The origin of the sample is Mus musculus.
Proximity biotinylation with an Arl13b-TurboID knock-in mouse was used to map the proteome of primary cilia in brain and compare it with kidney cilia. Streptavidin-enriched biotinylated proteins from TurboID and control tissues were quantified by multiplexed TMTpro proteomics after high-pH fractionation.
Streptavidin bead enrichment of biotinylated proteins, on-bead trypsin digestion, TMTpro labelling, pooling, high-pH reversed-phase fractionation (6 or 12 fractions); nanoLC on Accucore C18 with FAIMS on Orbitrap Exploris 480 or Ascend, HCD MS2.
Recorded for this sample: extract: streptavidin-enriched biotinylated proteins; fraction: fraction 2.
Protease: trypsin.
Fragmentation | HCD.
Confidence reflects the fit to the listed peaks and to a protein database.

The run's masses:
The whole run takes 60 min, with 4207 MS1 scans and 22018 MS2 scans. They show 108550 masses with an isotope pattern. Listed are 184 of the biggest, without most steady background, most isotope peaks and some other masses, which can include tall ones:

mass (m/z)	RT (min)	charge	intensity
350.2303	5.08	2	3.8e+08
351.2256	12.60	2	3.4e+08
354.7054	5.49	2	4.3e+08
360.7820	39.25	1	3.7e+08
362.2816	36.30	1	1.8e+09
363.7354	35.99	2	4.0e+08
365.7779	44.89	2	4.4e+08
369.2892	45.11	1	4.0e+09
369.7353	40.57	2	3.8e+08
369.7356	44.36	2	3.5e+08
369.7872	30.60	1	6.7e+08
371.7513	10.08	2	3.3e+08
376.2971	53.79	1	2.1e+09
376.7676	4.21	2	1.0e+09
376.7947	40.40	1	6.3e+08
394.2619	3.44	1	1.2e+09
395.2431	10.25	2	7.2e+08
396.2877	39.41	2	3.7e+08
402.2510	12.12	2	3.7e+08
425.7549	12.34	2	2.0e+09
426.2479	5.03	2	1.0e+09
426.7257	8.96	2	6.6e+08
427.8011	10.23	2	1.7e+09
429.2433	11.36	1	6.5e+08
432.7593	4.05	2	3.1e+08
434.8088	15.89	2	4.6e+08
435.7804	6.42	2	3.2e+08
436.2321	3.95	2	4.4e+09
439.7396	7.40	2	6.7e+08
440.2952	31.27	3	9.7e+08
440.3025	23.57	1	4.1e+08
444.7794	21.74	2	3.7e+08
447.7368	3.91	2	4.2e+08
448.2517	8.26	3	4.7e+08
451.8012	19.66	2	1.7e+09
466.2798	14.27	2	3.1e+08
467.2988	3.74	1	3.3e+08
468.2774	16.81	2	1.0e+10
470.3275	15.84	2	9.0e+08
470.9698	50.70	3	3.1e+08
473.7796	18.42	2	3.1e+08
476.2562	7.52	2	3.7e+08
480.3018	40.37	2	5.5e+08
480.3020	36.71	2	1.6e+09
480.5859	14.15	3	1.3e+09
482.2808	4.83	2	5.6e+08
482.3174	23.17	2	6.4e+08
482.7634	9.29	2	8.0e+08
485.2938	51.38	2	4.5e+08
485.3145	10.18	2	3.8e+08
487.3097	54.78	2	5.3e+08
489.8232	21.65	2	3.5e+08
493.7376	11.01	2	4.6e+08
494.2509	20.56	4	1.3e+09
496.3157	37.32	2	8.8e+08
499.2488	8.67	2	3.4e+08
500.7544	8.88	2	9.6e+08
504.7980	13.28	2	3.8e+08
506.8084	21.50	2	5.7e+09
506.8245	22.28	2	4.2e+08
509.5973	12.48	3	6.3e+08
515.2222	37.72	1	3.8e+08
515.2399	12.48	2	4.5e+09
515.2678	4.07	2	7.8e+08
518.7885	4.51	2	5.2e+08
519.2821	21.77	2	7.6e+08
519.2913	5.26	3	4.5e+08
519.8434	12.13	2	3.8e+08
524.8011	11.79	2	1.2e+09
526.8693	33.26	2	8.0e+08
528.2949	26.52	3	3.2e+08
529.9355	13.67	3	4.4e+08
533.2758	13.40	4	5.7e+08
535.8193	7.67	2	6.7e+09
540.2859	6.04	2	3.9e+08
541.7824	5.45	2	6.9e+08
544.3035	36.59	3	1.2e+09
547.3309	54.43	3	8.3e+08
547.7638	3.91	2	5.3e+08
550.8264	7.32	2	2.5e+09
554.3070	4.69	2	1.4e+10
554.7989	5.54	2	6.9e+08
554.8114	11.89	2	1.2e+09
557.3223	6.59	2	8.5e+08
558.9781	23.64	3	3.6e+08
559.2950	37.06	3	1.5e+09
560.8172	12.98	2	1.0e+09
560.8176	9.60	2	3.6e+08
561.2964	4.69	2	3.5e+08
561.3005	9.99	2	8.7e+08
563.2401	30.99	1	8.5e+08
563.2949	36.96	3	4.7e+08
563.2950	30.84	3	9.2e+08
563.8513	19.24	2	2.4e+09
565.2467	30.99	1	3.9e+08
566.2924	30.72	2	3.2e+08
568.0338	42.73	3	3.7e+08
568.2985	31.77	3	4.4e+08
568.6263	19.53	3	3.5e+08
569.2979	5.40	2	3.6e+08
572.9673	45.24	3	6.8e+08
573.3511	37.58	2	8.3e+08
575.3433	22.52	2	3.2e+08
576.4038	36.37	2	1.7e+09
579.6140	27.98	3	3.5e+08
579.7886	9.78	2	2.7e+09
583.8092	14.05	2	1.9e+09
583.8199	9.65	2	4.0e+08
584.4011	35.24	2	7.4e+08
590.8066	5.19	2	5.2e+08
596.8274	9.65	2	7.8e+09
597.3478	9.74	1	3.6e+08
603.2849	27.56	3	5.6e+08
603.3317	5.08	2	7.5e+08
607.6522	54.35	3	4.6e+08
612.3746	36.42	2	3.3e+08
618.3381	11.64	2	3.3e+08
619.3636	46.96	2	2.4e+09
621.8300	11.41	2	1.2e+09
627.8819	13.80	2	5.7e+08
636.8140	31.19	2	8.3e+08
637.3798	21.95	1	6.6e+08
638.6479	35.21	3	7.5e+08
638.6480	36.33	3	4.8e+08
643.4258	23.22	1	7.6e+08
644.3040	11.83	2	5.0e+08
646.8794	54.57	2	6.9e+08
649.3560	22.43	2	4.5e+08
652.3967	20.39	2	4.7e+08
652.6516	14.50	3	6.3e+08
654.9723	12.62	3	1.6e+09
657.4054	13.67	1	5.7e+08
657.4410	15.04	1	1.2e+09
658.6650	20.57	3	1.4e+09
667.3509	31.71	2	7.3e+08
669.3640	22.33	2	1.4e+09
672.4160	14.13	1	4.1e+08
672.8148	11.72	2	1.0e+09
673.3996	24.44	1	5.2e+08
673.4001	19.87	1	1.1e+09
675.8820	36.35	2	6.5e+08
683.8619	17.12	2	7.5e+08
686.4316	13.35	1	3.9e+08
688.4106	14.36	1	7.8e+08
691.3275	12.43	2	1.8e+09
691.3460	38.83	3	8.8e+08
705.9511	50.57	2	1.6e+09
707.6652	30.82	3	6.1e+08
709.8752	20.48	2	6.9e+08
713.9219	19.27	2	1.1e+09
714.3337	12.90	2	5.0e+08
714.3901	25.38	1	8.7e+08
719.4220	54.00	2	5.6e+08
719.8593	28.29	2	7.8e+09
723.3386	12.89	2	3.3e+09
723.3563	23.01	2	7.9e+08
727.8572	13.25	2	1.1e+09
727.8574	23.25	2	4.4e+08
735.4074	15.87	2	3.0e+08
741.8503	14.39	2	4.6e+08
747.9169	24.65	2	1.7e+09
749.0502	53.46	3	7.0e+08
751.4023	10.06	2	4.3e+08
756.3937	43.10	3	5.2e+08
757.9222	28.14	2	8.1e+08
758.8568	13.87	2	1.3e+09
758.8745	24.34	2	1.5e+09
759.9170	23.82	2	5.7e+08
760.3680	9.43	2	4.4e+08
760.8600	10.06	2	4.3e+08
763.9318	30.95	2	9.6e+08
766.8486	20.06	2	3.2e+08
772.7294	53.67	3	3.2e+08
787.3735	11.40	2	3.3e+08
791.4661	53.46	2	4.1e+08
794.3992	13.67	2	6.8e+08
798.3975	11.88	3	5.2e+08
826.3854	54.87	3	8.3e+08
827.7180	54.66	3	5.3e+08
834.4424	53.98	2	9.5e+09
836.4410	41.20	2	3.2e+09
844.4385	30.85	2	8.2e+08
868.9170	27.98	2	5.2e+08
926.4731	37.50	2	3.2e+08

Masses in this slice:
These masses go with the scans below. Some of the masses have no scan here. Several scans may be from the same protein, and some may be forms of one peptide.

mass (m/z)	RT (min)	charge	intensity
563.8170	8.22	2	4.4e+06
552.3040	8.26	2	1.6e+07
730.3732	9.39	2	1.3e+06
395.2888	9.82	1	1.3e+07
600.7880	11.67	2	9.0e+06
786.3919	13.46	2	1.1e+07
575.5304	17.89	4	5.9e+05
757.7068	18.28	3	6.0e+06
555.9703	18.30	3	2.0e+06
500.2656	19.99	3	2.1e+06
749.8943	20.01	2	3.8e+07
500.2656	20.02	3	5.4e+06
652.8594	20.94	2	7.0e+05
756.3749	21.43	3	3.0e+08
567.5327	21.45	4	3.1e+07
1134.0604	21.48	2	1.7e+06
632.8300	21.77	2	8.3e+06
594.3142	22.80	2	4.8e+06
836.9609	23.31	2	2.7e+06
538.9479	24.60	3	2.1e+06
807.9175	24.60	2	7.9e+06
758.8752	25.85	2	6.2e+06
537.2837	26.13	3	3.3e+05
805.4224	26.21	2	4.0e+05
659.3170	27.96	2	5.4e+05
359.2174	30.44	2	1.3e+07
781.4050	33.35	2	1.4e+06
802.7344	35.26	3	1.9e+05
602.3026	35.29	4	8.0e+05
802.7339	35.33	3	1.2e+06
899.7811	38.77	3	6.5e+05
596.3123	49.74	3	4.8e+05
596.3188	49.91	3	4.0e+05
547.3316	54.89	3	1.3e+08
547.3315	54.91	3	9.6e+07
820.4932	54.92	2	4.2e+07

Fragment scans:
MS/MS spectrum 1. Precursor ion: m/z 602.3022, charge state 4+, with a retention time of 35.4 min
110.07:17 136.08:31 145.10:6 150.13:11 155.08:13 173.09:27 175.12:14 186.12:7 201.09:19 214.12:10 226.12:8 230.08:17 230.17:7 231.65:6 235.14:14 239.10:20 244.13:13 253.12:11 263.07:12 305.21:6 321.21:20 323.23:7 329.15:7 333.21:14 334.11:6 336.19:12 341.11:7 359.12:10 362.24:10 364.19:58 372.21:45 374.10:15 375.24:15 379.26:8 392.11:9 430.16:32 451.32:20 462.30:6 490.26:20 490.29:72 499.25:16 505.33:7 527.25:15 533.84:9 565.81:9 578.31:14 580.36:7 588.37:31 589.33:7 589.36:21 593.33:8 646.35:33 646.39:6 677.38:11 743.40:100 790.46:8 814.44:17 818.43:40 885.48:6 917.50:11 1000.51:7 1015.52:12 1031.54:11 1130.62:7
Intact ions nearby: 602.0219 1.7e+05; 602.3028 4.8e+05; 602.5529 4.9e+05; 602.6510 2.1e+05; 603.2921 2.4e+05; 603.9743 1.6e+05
Candidates, best first:
* [TMTpro]-GQVGGDVNVEM[Oxidation]DAAPGVDLSR (confident, 99%)
Source protein: Keratin, type I cytoskeletal 14 (Krt14, Q61781) (or a close relative), a common contaminant
Annotation:
155.08	int(PG)
175.12	y1
186.12	int(VN-CO)
214.12	int(VN)
226.12	int(APG)
230.08	int(GGD)
263.07	int(M[Oxidation]D)
305.21	whole tag
329.15	int(DVN)
334.11	int(M[Oxidation]DA)
362.24	b1
372.21	y7^2
374.10	int(EM[Oxidation]D-H2O)
375.24	y3
392.11	int(EM[Oxidation]D)
462.30	a2
490.26	y4
490.29	b2
589.33	y5
589.36	b3
646.35	y6
646.39	b4
743.40	y7
814.44	y8
818.43	b6
885.48	y9
917.50	b7
1000.51	y10
1031.54	b8
1130.62	b9

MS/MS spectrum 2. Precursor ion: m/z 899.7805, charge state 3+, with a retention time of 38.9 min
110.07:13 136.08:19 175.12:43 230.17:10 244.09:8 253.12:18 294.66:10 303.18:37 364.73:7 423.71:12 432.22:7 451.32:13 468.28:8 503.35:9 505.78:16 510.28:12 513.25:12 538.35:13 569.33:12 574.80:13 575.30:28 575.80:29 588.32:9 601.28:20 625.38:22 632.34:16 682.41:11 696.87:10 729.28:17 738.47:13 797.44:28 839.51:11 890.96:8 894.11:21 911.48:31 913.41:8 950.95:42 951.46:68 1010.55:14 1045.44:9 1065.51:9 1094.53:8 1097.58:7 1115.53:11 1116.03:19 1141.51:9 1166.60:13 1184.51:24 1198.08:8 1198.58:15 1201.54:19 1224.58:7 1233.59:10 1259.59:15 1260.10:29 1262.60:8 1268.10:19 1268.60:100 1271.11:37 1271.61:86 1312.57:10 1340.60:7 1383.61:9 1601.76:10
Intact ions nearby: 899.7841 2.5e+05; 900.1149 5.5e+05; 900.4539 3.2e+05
Candidates, best first:
* [TMTpro]-YTIDNVSSLAQPEEEEREQR (confident, 99%)
Source protein: Tectonic-like complex member MKS1 (Mks1, Q5SW45)
Annotation:
136.08	imm(Y)
175.12	y1
294.66	y4^2
303.18	y2
423.71	y6^2
432.22	y3
468.28	b1
569.33	b2
588.32	y4
601.28	y9^2
682.41	b3
797.44	b4
894.11	p-NH3^3
911.48	b5
950.95	y16^2
951.46	y16^2 13C
1010.55	b6
1097.58	b7
1115.53	y19^2
1116.03	y19^2 13C
1166.60	b8-H2O
1184.51	y9-NH3
1198.08	b18^2
1198.58	b18^2 13C
1201.54	y9
1312.57	y10-NH3
1383.61	y11-NH3

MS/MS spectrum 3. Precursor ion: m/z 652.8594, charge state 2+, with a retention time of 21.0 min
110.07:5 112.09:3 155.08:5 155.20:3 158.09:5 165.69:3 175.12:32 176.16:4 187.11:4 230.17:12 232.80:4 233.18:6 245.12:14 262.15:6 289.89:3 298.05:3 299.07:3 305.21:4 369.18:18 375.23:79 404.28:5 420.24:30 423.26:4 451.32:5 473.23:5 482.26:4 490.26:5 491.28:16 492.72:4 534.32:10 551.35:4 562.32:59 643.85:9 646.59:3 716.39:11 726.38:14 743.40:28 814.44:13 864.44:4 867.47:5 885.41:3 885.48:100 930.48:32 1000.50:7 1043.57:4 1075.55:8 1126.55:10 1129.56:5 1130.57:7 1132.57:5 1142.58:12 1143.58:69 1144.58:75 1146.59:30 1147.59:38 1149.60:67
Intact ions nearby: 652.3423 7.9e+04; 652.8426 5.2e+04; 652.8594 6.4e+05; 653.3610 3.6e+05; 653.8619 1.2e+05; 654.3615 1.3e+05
Relative to scan 1, the neutral mass is about 1101.48 Da lighter. The peaks in common include scan 1's y1, y3, y4, y7, y8 and y9.
Candidates, best first:
* [TMTpro]-DAAPGVDLSR (confident, 99%)
Source protein: Keratin, type I cytoskeletal 14 (Krt14, Q61781) (or a close relative), a common contaminant
Annotation:
112.09	imm(R-NH3)
155.08	int(PG)
158.09	y1-NH3
175.12	y1
245.12	y2-NH3
262.15	y2
305.21	whole tag
369.18	int(PGVD)
375.23	y3
420.24	b1
473.23	y4-NH3
482.26	int(PGVDL)
490.26	y4
491.28	b2
534.32	a3
562.32	b3
643.85	p-H2O^2
716.39	b5
726.38	y7-NH3
743.40	y7
814.44	y8
867.47	y9-H2O
885.48	y9
930.48	b7
1043.57	b8

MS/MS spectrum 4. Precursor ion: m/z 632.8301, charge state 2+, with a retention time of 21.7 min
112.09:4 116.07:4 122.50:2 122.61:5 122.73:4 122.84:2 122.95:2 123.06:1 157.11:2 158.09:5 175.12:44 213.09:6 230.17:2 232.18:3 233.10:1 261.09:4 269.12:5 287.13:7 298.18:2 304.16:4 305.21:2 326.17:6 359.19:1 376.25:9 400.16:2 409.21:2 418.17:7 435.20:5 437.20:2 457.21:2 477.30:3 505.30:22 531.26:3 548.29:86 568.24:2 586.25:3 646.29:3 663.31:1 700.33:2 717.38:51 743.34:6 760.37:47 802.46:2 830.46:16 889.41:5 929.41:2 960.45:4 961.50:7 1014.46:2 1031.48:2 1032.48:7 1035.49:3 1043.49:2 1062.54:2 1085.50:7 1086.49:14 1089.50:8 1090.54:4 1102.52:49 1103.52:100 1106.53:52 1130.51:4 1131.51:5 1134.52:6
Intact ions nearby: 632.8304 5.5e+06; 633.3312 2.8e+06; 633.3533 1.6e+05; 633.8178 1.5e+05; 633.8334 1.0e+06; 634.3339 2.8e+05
Candidates, best first:
* [TMTpro]-AEPDIMER (confident, 99%)
Source protein: Peroxisomal sarcosine oxidase (Pipox, Q9D826)
Annotation:
112.09	imm(R-NH3)
157.11	y1-H2O
158.09	y1-NH3
175.12	y1
213.09	int(PD)
233.10	int(ME-CO)
261.09	int(ME)
287.13	y2-NH3
304.16	y2
305.21	whole tag
326.17	int(PDI)
376.25	b1
418.17	y3-NH3
435.20	y3
457.21	int(PDIM)
477.30	a2
505.30	b2
531.26	y4-NH3
548.29	y4
586.25	int(PDIME)
646.29	y5-NH3
663.31	y5
717.38	b4
743.34	y6-NH3
760.37	y6
802.46	a5
830.46	b5
889.41	y7
961.50	b6
1062.54	a7
1090.54	b7

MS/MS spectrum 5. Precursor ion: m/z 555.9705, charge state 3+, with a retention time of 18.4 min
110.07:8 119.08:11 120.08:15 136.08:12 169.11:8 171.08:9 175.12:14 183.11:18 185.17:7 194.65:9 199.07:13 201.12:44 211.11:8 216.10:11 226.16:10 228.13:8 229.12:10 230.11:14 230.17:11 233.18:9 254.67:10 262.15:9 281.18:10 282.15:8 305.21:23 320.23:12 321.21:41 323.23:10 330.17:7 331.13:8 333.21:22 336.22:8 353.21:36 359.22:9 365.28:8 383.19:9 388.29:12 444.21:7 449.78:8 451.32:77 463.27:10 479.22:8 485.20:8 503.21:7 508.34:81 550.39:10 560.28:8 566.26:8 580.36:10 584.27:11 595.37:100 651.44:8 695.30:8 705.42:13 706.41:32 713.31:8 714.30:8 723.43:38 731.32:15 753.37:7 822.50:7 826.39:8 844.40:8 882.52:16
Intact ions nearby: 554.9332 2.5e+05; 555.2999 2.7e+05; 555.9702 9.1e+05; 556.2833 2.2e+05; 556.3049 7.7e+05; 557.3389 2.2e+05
Candidates, best first:
* EVATNSELVQSGK[TMTpro] (confident, 99%)
Source protein: Keratin, type I cytoskeletal 14 (Krt14, Q61781) (or a close relative), a common contaminant
Annotation:
201.12	a2
211.11	b2-H2O
216.10	int(TN)
226.16	y1^2
228.13	int(VQ)
229.12	b2
254.67	y2^2
282.15	b3-H2O
305.21	whole tag
330.17	int(SEL)
331.13	int(NSE)
353.21	y4-H2O^2
383.19	b4-H2O
444.21	int(NSEL)
451.32	y1
508.34	y2
584.27	b6-H2O
595.37	y3
705.42	y4-H2O
706.41	y4-NH3
713.31	b7-H2O
714.30	b7-NH3
723.43	y4
731.32	b7
822.50	y5
826.39	b8-H2O
844.40	b8

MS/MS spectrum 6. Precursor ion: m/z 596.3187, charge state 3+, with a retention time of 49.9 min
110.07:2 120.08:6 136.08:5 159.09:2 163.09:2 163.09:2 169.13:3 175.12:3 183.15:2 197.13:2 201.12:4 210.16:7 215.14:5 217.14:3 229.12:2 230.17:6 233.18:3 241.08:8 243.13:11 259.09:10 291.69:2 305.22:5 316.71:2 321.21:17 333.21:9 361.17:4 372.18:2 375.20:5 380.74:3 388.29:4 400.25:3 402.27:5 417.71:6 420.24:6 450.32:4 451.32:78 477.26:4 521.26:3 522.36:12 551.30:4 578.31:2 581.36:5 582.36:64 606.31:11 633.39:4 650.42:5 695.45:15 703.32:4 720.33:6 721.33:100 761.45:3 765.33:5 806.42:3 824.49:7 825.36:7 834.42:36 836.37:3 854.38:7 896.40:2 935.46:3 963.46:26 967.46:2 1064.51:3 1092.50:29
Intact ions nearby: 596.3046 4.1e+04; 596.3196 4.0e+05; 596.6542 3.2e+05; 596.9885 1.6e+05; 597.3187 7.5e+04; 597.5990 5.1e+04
Candidates, best first:
* [TMTpro]-DGEDLEELMK[TMTpro] (confident, 99%)
Source protein: Plastin-1 (Pls1, Q3V0K9)
Annotation:
201.12	int(DL-CO)
215.14	int(LE-CO)
229.12	int(DL)
241.08	int(EE-H2O)
243.13	int(LE)
259.09	int(EE)
291.69	y2^2
305.22	whole tag
372.18	int(LEE)
420.24	b1
451.32	y1
477.26	b2
578.31	a3
582.36	y2
606.31	b3
695.45	y3
703.32	b4-H2O
721.33	b4
806.42	a5
824.49	y4
834.42	b5
935.46	a6
963.46	b6
1064.51	a7
1092.50	b7

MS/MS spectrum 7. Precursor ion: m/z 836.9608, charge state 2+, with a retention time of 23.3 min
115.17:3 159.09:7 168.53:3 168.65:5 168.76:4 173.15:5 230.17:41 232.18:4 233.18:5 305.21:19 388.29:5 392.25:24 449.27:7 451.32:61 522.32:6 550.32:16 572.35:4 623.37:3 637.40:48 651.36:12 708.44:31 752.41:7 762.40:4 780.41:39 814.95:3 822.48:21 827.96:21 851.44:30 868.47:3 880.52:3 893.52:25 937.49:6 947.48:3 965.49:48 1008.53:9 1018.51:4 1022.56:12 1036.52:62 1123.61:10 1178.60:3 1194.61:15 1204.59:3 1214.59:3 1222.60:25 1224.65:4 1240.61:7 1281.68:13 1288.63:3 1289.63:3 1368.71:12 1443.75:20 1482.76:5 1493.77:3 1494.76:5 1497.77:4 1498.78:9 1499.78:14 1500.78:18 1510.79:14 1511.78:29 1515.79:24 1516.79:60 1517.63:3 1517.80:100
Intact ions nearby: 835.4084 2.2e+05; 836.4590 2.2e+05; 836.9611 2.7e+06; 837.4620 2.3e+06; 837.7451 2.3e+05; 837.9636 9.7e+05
Candidates, best first:
* [TMTpro]-SGTTEANAWK[TMTpro] (confident, 99%)
Source protein: Streptavidin (P22629, Streptomyces avidinii), a common contaminant
Annotation:
159.09	imm(W)
305.21	whole tag
392.25	b1
449.27	b2
451.32	y1
522.32	a3
550.32	b3
623.37	a4
637.40	y2
651.36	b4
708.44	y3
752.41	a5
762.40	b5-H2O
780.41	b5
822.48	y4
827.96	p-H2O^2
851.44	b6
893.52	y5
937.49	a7
947.48	b7-H2O
965.49	b7
1008.53	a8
1018.51	b8-H2O
1022.56	y6
1036.52	b8
1123.61	y7
1194.61	a9
1204.59	b9-H2O
1222.60	b9
1224.65	y8
1281.68	y9

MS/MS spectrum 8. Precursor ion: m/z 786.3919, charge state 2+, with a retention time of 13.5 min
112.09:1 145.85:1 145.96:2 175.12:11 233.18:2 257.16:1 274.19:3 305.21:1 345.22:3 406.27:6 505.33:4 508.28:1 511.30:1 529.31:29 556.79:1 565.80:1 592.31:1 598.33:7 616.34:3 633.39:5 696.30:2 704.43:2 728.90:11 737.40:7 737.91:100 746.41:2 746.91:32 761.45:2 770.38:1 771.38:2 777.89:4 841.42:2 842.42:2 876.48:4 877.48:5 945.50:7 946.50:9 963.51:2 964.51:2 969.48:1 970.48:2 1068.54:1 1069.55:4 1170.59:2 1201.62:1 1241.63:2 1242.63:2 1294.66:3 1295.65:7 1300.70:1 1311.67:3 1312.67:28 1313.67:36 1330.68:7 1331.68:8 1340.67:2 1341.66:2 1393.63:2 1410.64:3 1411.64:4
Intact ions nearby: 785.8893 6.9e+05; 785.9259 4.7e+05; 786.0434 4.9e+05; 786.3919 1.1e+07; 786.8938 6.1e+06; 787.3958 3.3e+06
Candidates, best first:
* [TMTpro]-TVQAGDS[Phospho]PSAVR (probable, 95%)
* [TMTpro]-TVQAGDSPS[Phospho]AVR (unlikely, 5%)
Same sequence; the site is what is uncertain.
Source protein: Cadherin-related family member 5 (Cdhr5, Q8VHF2)
Annotation, taking the likeliest candidate:
112.09	imm(R-NH3)
175.12	y1
257.16	y2-NH3
274.19	y2
305.21	whole tag
345.22	y3
406.27	b1
505.33	b2
511.30	y5-H2O
529.31	y5
598.33	y6-H3PO4
633.39	b3
696.30	y6
704.43	b4
737.40	p-H3PO4^2
761.45	b5
770.38	y8-H3PO4
777.89	p-NH3^2
841.42	y9-H3PO4
842.42	y9-H3PO4 13C
876.48	b6
945.50	b7-H3PO4
969.48	y10-H3PO4
1068.54	y11-H3PO4

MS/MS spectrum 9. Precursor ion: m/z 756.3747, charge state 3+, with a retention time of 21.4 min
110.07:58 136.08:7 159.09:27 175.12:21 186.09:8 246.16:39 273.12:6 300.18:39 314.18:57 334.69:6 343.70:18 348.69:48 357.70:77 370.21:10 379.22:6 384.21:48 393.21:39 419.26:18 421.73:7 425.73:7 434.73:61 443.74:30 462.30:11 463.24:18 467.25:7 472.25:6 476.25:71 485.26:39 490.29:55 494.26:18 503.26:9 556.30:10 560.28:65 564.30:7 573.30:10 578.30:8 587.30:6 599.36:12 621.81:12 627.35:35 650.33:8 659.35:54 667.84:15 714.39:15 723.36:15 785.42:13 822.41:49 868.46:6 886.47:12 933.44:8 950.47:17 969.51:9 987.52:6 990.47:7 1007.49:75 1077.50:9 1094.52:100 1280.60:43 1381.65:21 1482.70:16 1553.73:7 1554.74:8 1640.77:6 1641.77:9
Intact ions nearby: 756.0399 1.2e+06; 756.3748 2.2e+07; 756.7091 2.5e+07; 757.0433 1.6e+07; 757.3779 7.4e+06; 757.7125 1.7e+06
Candidates, best first:
* [TMTpro]-NAHSATTWSGQYVGGAEAR (confident, 99%)
Source protein: Streptavidin (P22629, Streptomyces avidinii), a common contaminant
Annotation:
110.07	imm(H)
136.08	imm(Y)
159.09	imm(W)
175.12	y1
186.09	int(GQ)
246.16	y2
273.12	int(SGQ)
314.18	b3^2
348.69	b4-H2O^2
357.70	b4^2
384.21	b5-H2O^2
393.21	b5^2
419.26	b1
434.73	b6-H2O^2
443.74	b6^2
462.30	a2
485.26	b7-H2O^2
490.29	b2
494.26	b7^2
503.26	y5
560.28	y6
578.30	b8-H2O^2
587.30	b8^2
599.36	a3
621.81	b9-H2O^2
627.35	b3
650.33	b10-H2O^2
659.35	y7
714.39	b4
723.36	b11^2
785.42	b5
822.41	y8
868.46	b6-H2O
886.47	b6
933.44	y9-NH3
950.47	y9
969.51	b7-H2O
987.52	b7
990.47	y10-NH3
1007.49	y10
1077.50	y11-NH3
1094.52	y11
1280.60	y12
1381.65	y13
1482.70	y14
1553.73	y15
1554.74	y15 13C
1640.77	y16
1641.77	y16 13C

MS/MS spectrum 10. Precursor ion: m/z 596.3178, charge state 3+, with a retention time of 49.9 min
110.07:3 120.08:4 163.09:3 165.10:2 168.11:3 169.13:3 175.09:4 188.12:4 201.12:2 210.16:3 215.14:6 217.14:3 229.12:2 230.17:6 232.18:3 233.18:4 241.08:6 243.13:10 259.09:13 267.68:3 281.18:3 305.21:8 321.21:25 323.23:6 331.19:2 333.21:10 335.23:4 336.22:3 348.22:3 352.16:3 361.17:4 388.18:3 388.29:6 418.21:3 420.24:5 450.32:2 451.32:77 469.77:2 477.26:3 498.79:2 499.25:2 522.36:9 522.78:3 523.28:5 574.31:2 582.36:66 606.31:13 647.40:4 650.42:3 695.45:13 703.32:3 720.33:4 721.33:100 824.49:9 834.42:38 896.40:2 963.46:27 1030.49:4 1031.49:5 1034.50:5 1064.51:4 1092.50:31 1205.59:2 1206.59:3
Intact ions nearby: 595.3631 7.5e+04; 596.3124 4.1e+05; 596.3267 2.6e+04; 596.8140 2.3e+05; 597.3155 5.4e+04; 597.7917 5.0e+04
Same precursor as scan 6 and at about the same time. The peaks in common include scan 6's b4, b5, b6, b7, y1, y2, y3 and y4.
Candidates, best first:
* [TMTpro]-DGEDLEELMK[TMTpro] (confident, 99%)
Source protein: Plastin-1 (Pls1, Q3V0K9)
Annotation:
201.12	int(DL-CO)
215.14	int(LE-CO)
229.12	int(DL)
241.08	int(EE-H2O)
243.13	int(LE)
259.09	int(EE)
305.21	whole tag
420.24	b1
451.32	y1
477.26	b2
582.36	y2
606.31	b3
695.45	y3
703.32	b4-H2O
721.33	b4
824.49	y4
834.42	b5
963.46	b6
1064.51	a7
1092.50	b7
1205.59	b8
1206.59	b8 13C

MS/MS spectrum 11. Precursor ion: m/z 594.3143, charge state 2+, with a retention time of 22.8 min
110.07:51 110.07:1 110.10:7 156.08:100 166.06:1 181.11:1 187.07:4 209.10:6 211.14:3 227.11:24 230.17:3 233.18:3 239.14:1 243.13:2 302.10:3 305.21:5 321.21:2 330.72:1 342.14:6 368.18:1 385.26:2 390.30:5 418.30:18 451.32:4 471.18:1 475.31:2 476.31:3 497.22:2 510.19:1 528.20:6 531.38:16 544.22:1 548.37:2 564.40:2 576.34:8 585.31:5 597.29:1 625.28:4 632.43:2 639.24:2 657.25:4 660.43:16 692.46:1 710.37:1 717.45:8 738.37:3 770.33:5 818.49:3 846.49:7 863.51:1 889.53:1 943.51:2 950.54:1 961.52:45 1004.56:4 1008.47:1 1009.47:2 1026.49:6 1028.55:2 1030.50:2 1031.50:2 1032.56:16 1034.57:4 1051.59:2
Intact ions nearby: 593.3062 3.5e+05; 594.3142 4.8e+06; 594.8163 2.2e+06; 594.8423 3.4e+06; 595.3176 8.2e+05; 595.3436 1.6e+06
Candidates, best first:
* [TMTpro]-LLEGEDAH (confident, 99%)
Source protein: Keratin, type I cytoskeletal 14 (Krt14, Q61781) (or a close relative), a common contaminant
Annotation:
110.07	imm(H)
156.08	y1
187.07	int(EG)
209.10	y2-H2O
227.11	y2
243.13	int(LE)
302.10	int(GED)
305.21	whole tag
342.14	y3
390.30	a1
418.30	b1
471.18	y4
510.19	y5-H2O
528.20	y5
531.38	b2
585.31	p-H2O^2
632.43	a3
639.24	y6-H2O
657.25	y6
660.43	b3
717.45	b4
770.33	y7
818.49	a5
846.49	b5
943.51	b6-H2O
961.52	b6
1004.56	a7
1032.56	b7

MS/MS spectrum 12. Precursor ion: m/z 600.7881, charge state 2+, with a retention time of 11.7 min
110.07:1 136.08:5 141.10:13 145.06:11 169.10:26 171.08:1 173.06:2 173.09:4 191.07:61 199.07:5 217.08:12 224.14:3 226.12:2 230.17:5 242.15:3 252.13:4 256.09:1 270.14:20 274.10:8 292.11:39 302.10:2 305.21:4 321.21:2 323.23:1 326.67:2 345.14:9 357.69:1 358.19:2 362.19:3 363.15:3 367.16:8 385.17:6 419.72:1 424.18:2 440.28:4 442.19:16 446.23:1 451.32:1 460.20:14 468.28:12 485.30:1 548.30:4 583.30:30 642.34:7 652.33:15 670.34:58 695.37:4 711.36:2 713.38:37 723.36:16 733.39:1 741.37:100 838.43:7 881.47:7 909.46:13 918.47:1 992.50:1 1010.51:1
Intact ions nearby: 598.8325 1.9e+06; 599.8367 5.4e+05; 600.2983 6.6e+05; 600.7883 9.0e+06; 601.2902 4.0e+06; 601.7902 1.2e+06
Candidates, best first:
* [TMTpro]-YDSAPATDG (confident, 99%)
Source protein: Streptavidin (P22629, Streptomyces avidinii), a common contaminant
Annotation:
136.08	imm(Y)
141.10	int(AP-CO)
169.10	int(AP)
173.06	y2-H2O
173.09	int(AT)
191.07	y2
199.07	int(TD-H2O)
217.08	int(TD)
252.13	int(PAT-H2O)
270.14	int(PAT)
274.10	y3-H2O
292.11	y3
305.21	whole tag
345.14	y4-H2O
363.15	y4
385.17	int(PATD)
440.28	a1
442.19	y5-H2O
460.20	y5
468.28	b1
583.30	b2
642.34	a3
652.33	b3-H2O
670.34	b3
713.38	a4
723.36	b4-H2O
741.37	b4
838.43	b5
881.47	a6
909.46	b6
992.50	b7-H2O
1010.51	b7

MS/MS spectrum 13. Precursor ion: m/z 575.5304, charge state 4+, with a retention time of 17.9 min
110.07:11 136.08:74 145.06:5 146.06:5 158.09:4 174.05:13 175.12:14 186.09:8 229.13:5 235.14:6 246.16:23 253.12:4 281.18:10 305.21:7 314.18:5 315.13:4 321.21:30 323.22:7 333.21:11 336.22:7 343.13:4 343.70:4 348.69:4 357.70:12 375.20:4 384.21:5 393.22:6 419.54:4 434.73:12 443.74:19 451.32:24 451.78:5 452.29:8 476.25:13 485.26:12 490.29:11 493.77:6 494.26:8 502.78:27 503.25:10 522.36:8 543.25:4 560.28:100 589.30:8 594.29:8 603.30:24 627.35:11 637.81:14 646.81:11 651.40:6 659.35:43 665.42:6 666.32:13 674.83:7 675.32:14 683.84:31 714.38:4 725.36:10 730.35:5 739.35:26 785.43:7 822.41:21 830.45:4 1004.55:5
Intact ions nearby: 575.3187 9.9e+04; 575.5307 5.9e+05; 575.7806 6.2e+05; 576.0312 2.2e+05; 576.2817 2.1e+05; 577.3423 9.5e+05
Relative to scan 9, the neutral mass is about 31.99 Da heavier. Recurring here: that scan's b6^2, b7^2, y1, y2, y5, y6, y7 and y8. Moved by the same mass, divided by the ion's charge: that scan's b8^2 to 603.30, b11^2 to 739.35.
Candidates, best first:
* [TMTpro]-NAHSATTW[Dioxidation]SGQYVGGAEAR (probable, 90%)
Source protein: Streptavidin (P22629, Streptomyces avidinii), a common contaminant
Annotation:
110.07	imm(H)
136.08	imm(Y)
145.06	int(SG)
158.09	y1-NH3
175.12	y1
186.09	int(GQ)
229.13	y2-NH3
246.16	y2
305.21	whole tag
314.18	b3^2
315.13	int(GGAE)
348.69	b4-H2O^2
357.70	b4^2
375.20	y3
384.21	b5-H2O^2
393.22	b5^2
434.73	b6-H2O^2
443.74	b6^2
485.26	b7-H2O^2
490.29	b2
494.26	b7^2
503.25	y5
543.25	y6-NH3
560.28	y6
594.29	b8-H2O^2
603.30	b8^2
627.35	b3
637.81	b9-H2O^2
646.81	b9^2
659.35	y7
666.32	b10-H2O^2
675.32	b10^2
714.38	b4
730.35	b11-H2O^2
739.35	b11^2
785.43	b5
822.41	y8

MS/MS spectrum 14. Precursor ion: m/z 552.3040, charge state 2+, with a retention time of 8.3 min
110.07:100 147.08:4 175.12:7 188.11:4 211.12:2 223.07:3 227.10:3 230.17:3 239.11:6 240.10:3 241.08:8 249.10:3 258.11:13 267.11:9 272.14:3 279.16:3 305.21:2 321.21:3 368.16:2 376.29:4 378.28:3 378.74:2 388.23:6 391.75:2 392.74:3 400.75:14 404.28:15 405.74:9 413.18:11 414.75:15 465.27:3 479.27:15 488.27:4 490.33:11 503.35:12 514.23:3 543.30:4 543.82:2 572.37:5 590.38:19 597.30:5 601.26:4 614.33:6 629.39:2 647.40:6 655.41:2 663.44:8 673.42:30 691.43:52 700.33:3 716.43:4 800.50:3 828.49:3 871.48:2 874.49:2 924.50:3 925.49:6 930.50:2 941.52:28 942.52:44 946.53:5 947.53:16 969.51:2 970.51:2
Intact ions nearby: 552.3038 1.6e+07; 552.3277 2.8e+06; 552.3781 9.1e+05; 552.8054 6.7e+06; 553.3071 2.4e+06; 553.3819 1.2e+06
Candidates, best first:
* [TMTpro]-VVSTHEQ (confident, 98%)
Source protein: Keratin, type I cytoskeletal 14 (Krt14, Q61781) (or a close relative), a common contaminant
Annotation:
110.07	imm(H)
147.08	y1
211.12	int(TH-CO)
239.11	int(TH)
249.10	int(HE-H2O)
258.11	y2-H2O
267.11	int(HE)
305.21	whole tag
368.16	int(THE)
376.29	a1
404.28	b1
405.74	b5-H2O^2
413.18	y3
414.75	b5^2
479.27	b6^2
503.35	b2
514.23	y4
543.30	p-H2O^2
572.37	b3-H2O
590.38	b3
601.26	y5
663.44	a4
673.42	b4-H2O
691.43	b4
700.33	y6
800.50	a5
828.49	b5

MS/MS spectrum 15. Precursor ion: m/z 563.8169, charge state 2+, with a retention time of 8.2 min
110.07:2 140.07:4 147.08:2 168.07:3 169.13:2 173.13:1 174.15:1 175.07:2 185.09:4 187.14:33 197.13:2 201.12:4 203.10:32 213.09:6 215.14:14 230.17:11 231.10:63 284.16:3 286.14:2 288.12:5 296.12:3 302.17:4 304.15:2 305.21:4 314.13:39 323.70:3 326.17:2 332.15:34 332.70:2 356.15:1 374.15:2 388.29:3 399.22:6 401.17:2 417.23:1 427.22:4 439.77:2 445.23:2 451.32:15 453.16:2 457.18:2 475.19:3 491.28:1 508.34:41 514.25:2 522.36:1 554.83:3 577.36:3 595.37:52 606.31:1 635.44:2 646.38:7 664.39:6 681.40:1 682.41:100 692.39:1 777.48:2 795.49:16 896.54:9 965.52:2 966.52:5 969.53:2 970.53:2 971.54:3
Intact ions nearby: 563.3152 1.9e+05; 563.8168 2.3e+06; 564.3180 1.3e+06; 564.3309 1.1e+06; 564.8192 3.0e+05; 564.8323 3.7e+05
Candidates, best first:
* TETLSSGK[TMTpro] (confident, 99%)
Source protein: G protein-regulated inducer of neurite outgrowth 1 (Gprin1, Q3UNH4)
Annotation:
147.08	int(SS-CO)
173.13	int(LS-CO)
175.07	int(SS)
187.14	int(TL-CO)
197.13	int(TL-H2O)
201.12	int(LS)
203.10	a2
213.09	b2-H2O
215.14	int(TL)
231.10	b2
284.16	int(TLS-H2O)
302.17	int(TLS)
304.15	a3
305.21	whole tag
314.13	b3-H2O
332.15	b3
332.70	y4-H2O^2
417.23	a4
427.22	b4-H2O
439.77	y6-H2O^2
445.23	b4
451.32	y1
508.34	y2
514.25	b5-H2O
577.36	y3-H2O
595.37	y3
664.39	y4-H2O
682.41	y4
777.48	y5-H2O
795.49	y5
896.54	y6

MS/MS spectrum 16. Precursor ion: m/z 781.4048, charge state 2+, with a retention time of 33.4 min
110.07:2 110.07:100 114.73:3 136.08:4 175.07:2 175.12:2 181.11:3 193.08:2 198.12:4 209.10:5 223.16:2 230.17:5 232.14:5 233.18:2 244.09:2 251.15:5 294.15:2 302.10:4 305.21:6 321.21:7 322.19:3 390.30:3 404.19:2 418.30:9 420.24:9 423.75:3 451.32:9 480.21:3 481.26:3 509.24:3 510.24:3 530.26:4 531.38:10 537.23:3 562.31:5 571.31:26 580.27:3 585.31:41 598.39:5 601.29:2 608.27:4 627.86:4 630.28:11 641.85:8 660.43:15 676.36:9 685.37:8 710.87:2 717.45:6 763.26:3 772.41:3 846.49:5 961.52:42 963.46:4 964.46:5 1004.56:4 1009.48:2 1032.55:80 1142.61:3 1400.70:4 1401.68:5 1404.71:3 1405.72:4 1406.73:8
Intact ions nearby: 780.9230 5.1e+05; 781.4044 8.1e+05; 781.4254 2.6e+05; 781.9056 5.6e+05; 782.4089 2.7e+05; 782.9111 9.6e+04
Compared with scan 11, the neutral mass is about 374.18 Da heavier. Shared peaks include scan 11's b1, b2, b3, b4, b5, b6 and b7. Moved by the same mass: that scan's y1 to 530.26 (y5 here), y2 to 601.29 (y6 here).
Candidates, best first:
* [TMTpro]-LLEGEDAHLSSS (confident, 99%)
Source protein: Keratin, type I cytoskeletal 14 (Krt14, Q61781) (or a close relative), a common contaminant
Annotation:
110.07	imm(H)
175.07	y2-H2O
181.11	int(AH-CO)
193.08	y2
209.10	int(AH)
223.16	int(HL-CO)
251.15	int(HL)
302.10	int(GED)
305.21	whole tag
322.19	int(AHL)
390.30	a1
418.30	b1
530.26	y5
531.38	b2
585.31	b8^2
601.29	y6
641.85	b9^2
660.43	b3
676.36	b10-H2O^2
685.37	b10^2
717.45	b4
772.41	p-H2O^2
846.49	b5
961.52	b6
1004.56	a7
1032.55	b7

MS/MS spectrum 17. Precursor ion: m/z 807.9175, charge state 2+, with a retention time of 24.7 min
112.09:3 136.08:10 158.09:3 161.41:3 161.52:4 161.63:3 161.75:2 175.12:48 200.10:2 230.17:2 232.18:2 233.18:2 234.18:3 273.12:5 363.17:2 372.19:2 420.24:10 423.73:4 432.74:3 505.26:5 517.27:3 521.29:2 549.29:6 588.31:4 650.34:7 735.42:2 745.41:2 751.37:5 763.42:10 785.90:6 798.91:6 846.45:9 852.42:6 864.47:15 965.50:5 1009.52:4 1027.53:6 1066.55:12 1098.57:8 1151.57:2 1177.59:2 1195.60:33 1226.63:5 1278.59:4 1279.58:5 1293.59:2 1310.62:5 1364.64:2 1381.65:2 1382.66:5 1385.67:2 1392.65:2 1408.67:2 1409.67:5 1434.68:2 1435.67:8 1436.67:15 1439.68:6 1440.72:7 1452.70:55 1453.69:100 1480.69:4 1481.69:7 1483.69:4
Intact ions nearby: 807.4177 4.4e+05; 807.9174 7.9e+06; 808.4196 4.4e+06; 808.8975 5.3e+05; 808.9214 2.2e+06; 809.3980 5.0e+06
Candidates, best first:
* [TMTpro]-DETLTYAQVDR (confident, 99%)
Source protein: Long-chain fatty acid transport protein 2 (Slc27a2, O35488)
Annotation:
112.09	imm(R-NH3)
136.08	imm(Y)
158.09	y1-NH3
175.12	y1
200.10	int(AQ)
273.12	y2-NH3
363.17	int(YAQ)
372.19	y3-NH3
420.24	b1
517.27	y4
521.29	a2
549.29	b2
588.31	y5
650.34	b3
735.42	a4
745.41	b4-H2O
751.37	y6
763.42	b4
798.91	p-H2O^2
846.45	b5-H2O
852.42	y7
864.47	b5
965.50	y8
1009.52	b6-H2O
1027.53	b6
1066.55	y9
1098.57	b7
1177.59	y10-H2O
1195.60	y10
1226.63	b8
1440.72	b10

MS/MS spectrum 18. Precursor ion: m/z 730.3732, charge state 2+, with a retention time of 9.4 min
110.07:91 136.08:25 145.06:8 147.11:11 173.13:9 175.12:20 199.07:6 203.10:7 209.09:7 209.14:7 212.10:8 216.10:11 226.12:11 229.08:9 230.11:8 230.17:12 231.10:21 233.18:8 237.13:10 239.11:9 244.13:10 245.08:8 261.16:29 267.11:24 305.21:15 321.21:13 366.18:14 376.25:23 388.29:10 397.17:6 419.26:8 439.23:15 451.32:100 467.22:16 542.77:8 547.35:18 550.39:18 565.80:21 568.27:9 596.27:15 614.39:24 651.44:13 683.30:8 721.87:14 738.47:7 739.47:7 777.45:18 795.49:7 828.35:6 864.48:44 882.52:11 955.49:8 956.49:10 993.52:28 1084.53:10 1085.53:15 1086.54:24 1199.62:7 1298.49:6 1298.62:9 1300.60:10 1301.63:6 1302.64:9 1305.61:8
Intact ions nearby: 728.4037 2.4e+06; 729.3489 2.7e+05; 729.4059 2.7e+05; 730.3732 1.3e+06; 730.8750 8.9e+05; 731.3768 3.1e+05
Candidates, best first:
* TEVHESYYK[TMTpro] (confident, 99%)
Source protein: Peroxisomal acyl-coenzyme A oxidase 1 (Acox1, Q9R0H0)
Annotation:
110.07	imm(H)
136.08	imm(Y)
203.10	a2
209.14	int(VH-CO)
231.10	b2
237.13	int(VH)
239.11	int(HE-CO)
267.11	int(HE)
305.21	whole tag
366.18	int(EVH)
439.23	a4
451.32	y1
467.22	b4
565.80	y6^2
568.27	a5
596.27	b5
614.39	y2
683.30	b6
777.45	y3
828.35	b7-H2O
864.48	y4
993.52	y5

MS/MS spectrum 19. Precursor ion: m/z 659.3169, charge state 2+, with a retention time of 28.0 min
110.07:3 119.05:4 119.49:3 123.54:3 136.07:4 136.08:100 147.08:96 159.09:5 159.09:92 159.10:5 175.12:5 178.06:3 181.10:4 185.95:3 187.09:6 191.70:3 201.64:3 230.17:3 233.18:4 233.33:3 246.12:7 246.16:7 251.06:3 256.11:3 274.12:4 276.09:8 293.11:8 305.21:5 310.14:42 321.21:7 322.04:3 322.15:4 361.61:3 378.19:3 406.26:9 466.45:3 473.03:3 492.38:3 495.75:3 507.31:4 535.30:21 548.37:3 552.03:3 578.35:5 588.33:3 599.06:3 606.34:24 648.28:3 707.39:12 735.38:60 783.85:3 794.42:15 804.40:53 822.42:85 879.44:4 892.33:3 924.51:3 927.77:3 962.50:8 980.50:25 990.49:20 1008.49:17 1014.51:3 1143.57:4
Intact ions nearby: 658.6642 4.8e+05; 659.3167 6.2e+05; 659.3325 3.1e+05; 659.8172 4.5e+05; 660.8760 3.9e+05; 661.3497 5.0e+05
Candidates, best first:
* [TMTpro]-TEAESWYQ (confident, 99%)
Source protein: Keratin, type II cytoskeletal 5 (Krt5, Q922U2) (or a close relative), a common contaminant
Annotation:
136.08	imm(Y)
147.08	y1
159.09	imm(W)
246.12	int(SW-CO)
256.11	int(SW-H2O)
274.12	int(SW)
293.11	y2-NH3
305.21	whole tag
310.14	y2
406.26	b1
507.31	a2
535.30	b2
578.35	a3
588.33	b3-H2O
606.34	b3
707.39	a4
735.38	b4
794.42	a5
804.40	b5-H2O
822.42	b5
980.50	a6
990.49	b6-H2O
1008.49	b6

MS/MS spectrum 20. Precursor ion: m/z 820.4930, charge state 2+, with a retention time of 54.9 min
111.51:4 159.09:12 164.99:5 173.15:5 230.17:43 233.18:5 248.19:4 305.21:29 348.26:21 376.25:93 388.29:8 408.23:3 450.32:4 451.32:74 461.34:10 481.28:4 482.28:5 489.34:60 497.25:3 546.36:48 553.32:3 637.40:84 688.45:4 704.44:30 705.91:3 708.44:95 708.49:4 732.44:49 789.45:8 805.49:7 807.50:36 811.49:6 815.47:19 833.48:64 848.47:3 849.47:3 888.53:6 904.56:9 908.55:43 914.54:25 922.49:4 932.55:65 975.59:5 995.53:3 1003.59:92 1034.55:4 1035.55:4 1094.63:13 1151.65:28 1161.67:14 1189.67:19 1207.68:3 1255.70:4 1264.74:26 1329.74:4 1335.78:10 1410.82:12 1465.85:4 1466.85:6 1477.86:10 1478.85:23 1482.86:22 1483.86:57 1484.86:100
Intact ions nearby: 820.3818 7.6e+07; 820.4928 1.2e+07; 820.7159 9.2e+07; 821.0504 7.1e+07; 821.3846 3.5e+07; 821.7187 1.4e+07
Candidates, best first:
* [TMTpro]-ALGWTVAWK[TMTpro] (confident, 99%)
Source protein: Streptavidin (P22629, Streptomyces avidinii), a common contaminant
Annotation:
159.09	imm(W)
305.21	whole tag
348.26	a1
376.25	b1
451.32	y1
461.34	a2
489.34	b2
546.36	b3
637.40	y2
704.44	a4
708.44	y3
732.44	b4
805.49	a5
807.50	y4
811.49	p-H2O^2
815.47	b5-H2O
833.48	b5
904.56	a6
908.55	y5
914.54	b6-H2O
932.55	b6
975.59	a7
1003.59	b7
1094.63	y6
1151.65	y7
1161.67	a8
1189.67	b8
1264.74	y8

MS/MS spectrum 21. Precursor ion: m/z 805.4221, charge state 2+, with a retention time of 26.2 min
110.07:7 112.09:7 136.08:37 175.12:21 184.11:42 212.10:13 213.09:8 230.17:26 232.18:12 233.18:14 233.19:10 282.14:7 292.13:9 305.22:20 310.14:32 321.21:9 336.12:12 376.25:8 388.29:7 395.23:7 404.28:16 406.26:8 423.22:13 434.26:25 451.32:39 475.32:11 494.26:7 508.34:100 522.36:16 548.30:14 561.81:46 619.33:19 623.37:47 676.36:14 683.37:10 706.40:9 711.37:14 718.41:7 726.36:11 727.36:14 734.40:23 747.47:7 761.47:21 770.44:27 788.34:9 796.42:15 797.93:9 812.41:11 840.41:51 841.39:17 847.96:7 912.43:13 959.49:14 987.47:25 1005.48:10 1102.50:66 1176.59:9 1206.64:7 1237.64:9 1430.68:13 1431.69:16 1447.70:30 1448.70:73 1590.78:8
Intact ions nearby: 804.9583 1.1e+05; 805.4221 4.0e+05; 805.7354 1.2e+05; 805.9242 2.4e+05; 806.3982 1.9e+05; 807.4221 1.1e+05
Candidates, best first:
* [TMTpro]-ENYEFN[Deamidated]GK[TMTpro] (confident, 99%)
Source protein: Long-chain fatty acid transport protein 2 (Slc27a2, O35488)
Annotation:
136.08	imm(Y)
305.22	whole tag
406.26	a1
434.26	b1
451.32	y1
508.34	y2
548.30	b2
623.37	y3
683.37	a3
711.37	b3
770.44	y4
796.42	p-H2O^2
812.41	a4
840.41	b4
959.49	a5
987.47	b5
1102.50	b6
1176.59	y7

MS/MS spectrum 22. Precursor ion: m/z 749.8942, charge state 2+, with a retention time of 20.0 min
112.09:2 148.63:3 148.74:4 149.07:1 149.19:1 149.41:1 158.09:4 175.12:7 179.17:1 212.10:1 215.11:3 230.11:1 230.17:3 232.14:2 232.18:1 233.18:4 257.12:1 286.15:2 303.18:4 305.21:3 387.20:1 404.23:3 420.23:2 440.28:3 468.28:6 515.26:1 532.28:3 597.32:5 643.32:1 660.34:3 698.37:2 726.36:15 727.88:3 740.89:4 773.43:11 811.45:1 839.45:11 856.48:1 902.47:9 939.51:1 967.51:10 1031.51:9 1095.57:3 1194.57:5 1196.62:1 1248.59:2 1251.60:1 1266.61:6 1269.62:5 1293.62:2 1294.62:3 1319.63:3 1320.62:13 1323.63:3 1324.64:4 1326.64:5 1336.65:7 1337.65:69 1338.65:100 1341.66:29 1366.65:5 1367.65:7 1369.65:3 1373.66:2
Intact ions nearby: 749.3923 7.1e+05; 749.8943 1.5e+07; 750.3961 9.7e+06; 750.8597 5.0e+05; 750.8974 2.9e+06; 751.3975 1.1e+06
Candidates, best first:
* [TMTpro]-YEELQQTAGR (confident, 99%)
Source protein: Keratin, type II cytoskeletal 5 (Krt5, Q922U2) (or a close relative), a common contaminant
Annotation:
112.09	imm(R-NH3)
158.09	y1-NH3
175.12	y1
212.10	int(TAG-H2O)
215.11	y2-NH3
230.11	int(TAG)
232.14	y2
286.15	y3-NH3
303.18	y3
305.21	whole tag
387.20	y4-NH3
404.23	y4
440.28	a1
468.28	b1
515.26	y5-NH3
532.28	y5
597.32	b2
643.32	y6-NH3
660.34	y6
698.37	a3
726.36	b3
740.89	p-H2O^2
773.43	y7
811.45	a4
839.45	b4
902.47	y8
939.51	a5
967.51	b5
1031.51	y9
1095.57	b6
1196.62	b7

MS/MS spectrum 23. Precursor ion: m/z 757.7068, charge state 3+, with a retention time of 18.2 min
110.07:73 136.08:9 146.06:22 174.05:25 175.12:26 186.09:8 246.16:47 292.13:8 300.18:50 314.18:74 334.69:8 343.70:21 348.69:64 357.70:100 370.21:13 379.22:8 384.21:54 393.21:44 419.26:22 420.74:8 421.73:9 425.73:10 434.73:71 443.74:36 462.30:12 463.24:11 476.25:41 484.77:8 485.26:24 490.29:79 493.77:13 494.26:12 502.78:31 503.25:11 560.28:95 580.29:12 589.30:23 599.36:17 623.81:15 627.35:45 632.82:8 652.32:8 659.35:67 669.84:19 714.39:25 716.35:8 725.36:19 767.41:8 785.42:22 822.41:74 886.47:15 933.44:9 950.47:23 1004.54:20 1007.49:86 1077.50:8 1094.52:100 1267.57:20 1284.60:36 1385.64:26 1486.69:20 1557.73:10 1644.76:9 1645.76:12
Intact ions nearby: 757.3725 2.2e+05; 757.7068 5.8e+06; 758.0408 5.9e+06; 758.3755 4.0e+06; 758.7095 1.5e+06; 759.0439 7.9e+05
Against scan 9, this peptide measures about 4.00 Da heavier. Recurring here: scan 9's y2, y5, y6, y7, y8, y9, y10 and y11. Shifted by that mass, divided by the ion's charge: that scan's b8^2 to 589.30, b11^2 to 725.36, y12 to 1284.60, y13 to 1385.64, y14 to 1486.69.
Candidates, best first:
* [TMTpro]-NAHSATTW[Trp->Kynurenin]SGQYVGGAEAR (probable, 90%)
Source protein: Streptavidin (P22629, Streptomyces avidinii), a common contaminant
Annotation:
110.07	imm(H)
136.08	imm(Y)
175.12	y1
186.09	int(GQ)
246.16	y2
292.13	int(TW[Trp->Kynurenin])
314.18	b3^2
348.69	b4-H2O^2
357.70	b4^2
384.21	b5-H2O^2
393.21	b5^2
419.26	b1
434.73	b6-H2O^2
443.74	b6^2
462.30	a2
485.26	b7-H2O^2
490.29	b2
494.26	b7^2
503.25	y5
560.28	y6
580.29	b8-H2O^2
589.30	b8^2
599.36	a3
623.81	b9-H2O^2
627.35	b3
632.82	b9^2
652.32	b10-H2O^2
659.35	y7
714.39	b4
716.35	b11-H2O^2
725.36	b11^2
767.41	b5-H2O
785.42	b5
822.41	y8
886.47	b6
933.44	y9-NH3
950.47	y9
1007.49	y10
1077.50	y11-NH3
1094.52	y11
1267.57	y12-NH3
1284.60	y12
1385.64	y13
1486.69	y14
1557.73	y15
1644.76	y16
1645.76	y16 13C

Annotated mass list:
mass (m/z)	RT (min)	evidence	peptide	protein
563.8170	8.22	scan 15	TETLSSGK[TMTpro]	Gprin1
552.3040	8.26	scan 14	[TMTpro]-VVSTHEQ	Krt14 (or a close relative), a contaminant
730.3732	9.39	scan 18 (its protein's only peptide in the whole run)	TEVHESYYK[TMTpro]	Acox1 (rests on one peptide)
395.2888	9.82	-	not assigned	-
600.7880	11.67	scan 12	[TMTpro]-YDSAPATDG	Streptavidin (P22629) of Streptomyces avidinii, a contaminant
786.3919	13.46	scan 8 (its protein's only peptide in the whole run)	[TMTpro]-TVQAGDS[Phospho]PSAVR (site uncertain)	Cdhr5 (rests on one peptide)
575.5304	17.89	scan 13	[TMTpro]-NAHSATTW[Dioxidation]SGQYVGGAEAR	Streptavidin (P22629) of Streptomyces avidinii, a contaminant
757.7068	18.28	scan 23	[TMTpro]-NAHSATTW[Trp->Kynurenin]SGQYVGGAEAR	Streptavidin (P22629) of Streptomyces avidinii, a contaminant
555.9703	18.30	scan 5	EVATNSELVQSGK[TMTpro]	Krt14 (or a close relative), a contaminant
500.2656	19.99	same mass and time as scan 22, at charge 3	[TMTpro]-YEELQQTAGR	Krt5 (or a close relative), a contaminant
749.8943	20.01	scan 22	[TMTpro]-YEELQQTAGR	Krt5 (or a close relative), a contaminant
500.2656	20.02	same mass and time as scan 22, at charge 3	[TMTpro]-YEELQQTAGR	Krt5 (or a close relative), a contaminant
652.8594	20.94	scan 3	[TMTpro]-DAAPGVDLSR	Krt14 (or a close relative), a contaminant
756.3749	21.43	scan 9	[TMTpro]-NAHSATTWSGQYVGGAEAR	Streptavidin (P22629) of Streptomyces avidinii, a contaminant
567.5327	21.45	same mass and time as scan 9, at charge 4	[TMTpro]-NAHSATTWSGQYVGGAEAR	Streptavidin (P22629) of Streptomyces avidinii, a contaminant
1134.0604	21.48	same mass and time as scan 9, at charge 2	[TMTpro]-NAHSATTWSGQYVGGAEAR	Streptavidin (P22629) of Streptomyces avidinii, a contaminant
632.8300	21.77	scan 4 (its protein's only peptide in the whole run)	[TMTpro]-AEPDIMER	Pipox (rests on one peptide)
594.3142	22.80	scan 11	[TMTpro]-LLEGEDAH	Krt14 (or a close relative), a contaminant
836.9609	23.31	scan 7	[TMTpro]-SGTTEANAWK[TMTpro]	Streptavidin (P22629) of Streptomyces avidinii, a contaminant
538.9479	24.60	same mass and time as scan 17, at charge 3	[TMTpro]-DETLTYAQVDR	Slc27a2
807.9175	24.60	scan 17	[TMTpro]-DETLTYAQVDR	Slc27a2
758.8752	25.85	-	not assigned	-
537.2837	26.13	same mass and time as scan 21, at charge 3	[TMTpro]-ENYEFN[Deamidated]GK[TMTpro]	Slc27a2
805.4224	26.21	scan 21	[TMTpro]-ENYEFN[Deamidated]GK[TMTpro]	Slc27a2
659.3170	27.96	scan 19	[TMTpro]-TEAESWYQ	Krt5 (or a close relative), a contaminant
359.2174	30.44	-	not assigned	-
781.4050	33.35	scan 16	[TMTpro]-LLEGEDAHLSSS	Krt14 (or a close relative), a contaminant
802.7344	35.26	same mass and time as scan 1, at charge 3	[TMTpro]-GQVGGDVNVEM[Oxidation]DAAPGVDLSR	Krt14 (or a close relative), a contaminant
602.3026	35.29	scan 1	[TMTpro]-GQVGGDVNVEM[Oxidation]DAAPGVDLSR	Krt14 (or a close relative), a contaminant
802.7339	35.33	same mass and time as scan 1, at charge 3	[TMTpro]-GQVGGDVNVEM[Oxidation]DAAPGVDLSR	Krt14 (or a close relative), a contaminant
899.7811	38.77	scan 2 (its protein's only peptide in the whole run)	[TMTpro]-YTIDNVSSLAQPEEEEREQR	Mks1 (rests on one peptide)
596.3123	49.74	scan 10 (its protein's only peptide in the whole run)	[TMTpro]-DGEDLEELMK[TMTpro]	Pls1 (rests on one peptide)
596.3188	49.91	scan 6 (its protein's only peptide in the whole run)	[TMTpro]-DGEDLEELMK[TMTpro]	Pls1 (rests on one peptide)
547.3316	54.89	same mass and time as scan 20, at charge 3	[TMTpro]-ALGWTVAWK[TMTpro]	Streptavidin (P22629) of Streptomyces avidinii, a contaminant
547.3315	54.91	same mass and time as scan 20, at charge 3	[TMTpro]-ALGWTVAWK[TMTpro]	Streptavidin (P22629) of Streptomyces avidinii, a contaminant
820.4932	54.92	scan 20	[TMTpro]-ALGWTVAWK[TMTpro]	Streptavidin (P22629) of Streptomyces avidinii, a contaminant

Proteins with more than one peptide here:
- Scans 1, 3, 5, 11, 14 and 16: 6 peptides of Keratin, type I cytoskeletal 14 (Krt14, Q61781), a common contaminant. These scans cover residues 268-288, 322-334, 424-435 and 472-478 of its 484 residues. 4 of the peptides could also come from a close relative.
- Scans 7, 9, 12, 13, 20 and 23: 4 peptides of Streptavidin (P22629, Streptomyces avidinii), a common contaminant. These scans cover residues 84-92, 96-104, 109-127 and 136-145 of its 183 residues.
- Scans 17 and 21: 2 peptides of Long-chain fatty acid transport protein 2 (Slc27a2, O35488). These scans cover residues 76-86 and 533-540 of its 620 residues.
- Scans 19 and 22: 2 peptides of Keratin, type II cytoskeletal 5 (Krt5, Q922U2), a common contaminant. These scans cover residues 349-356 and 359-368 of its 580 residues.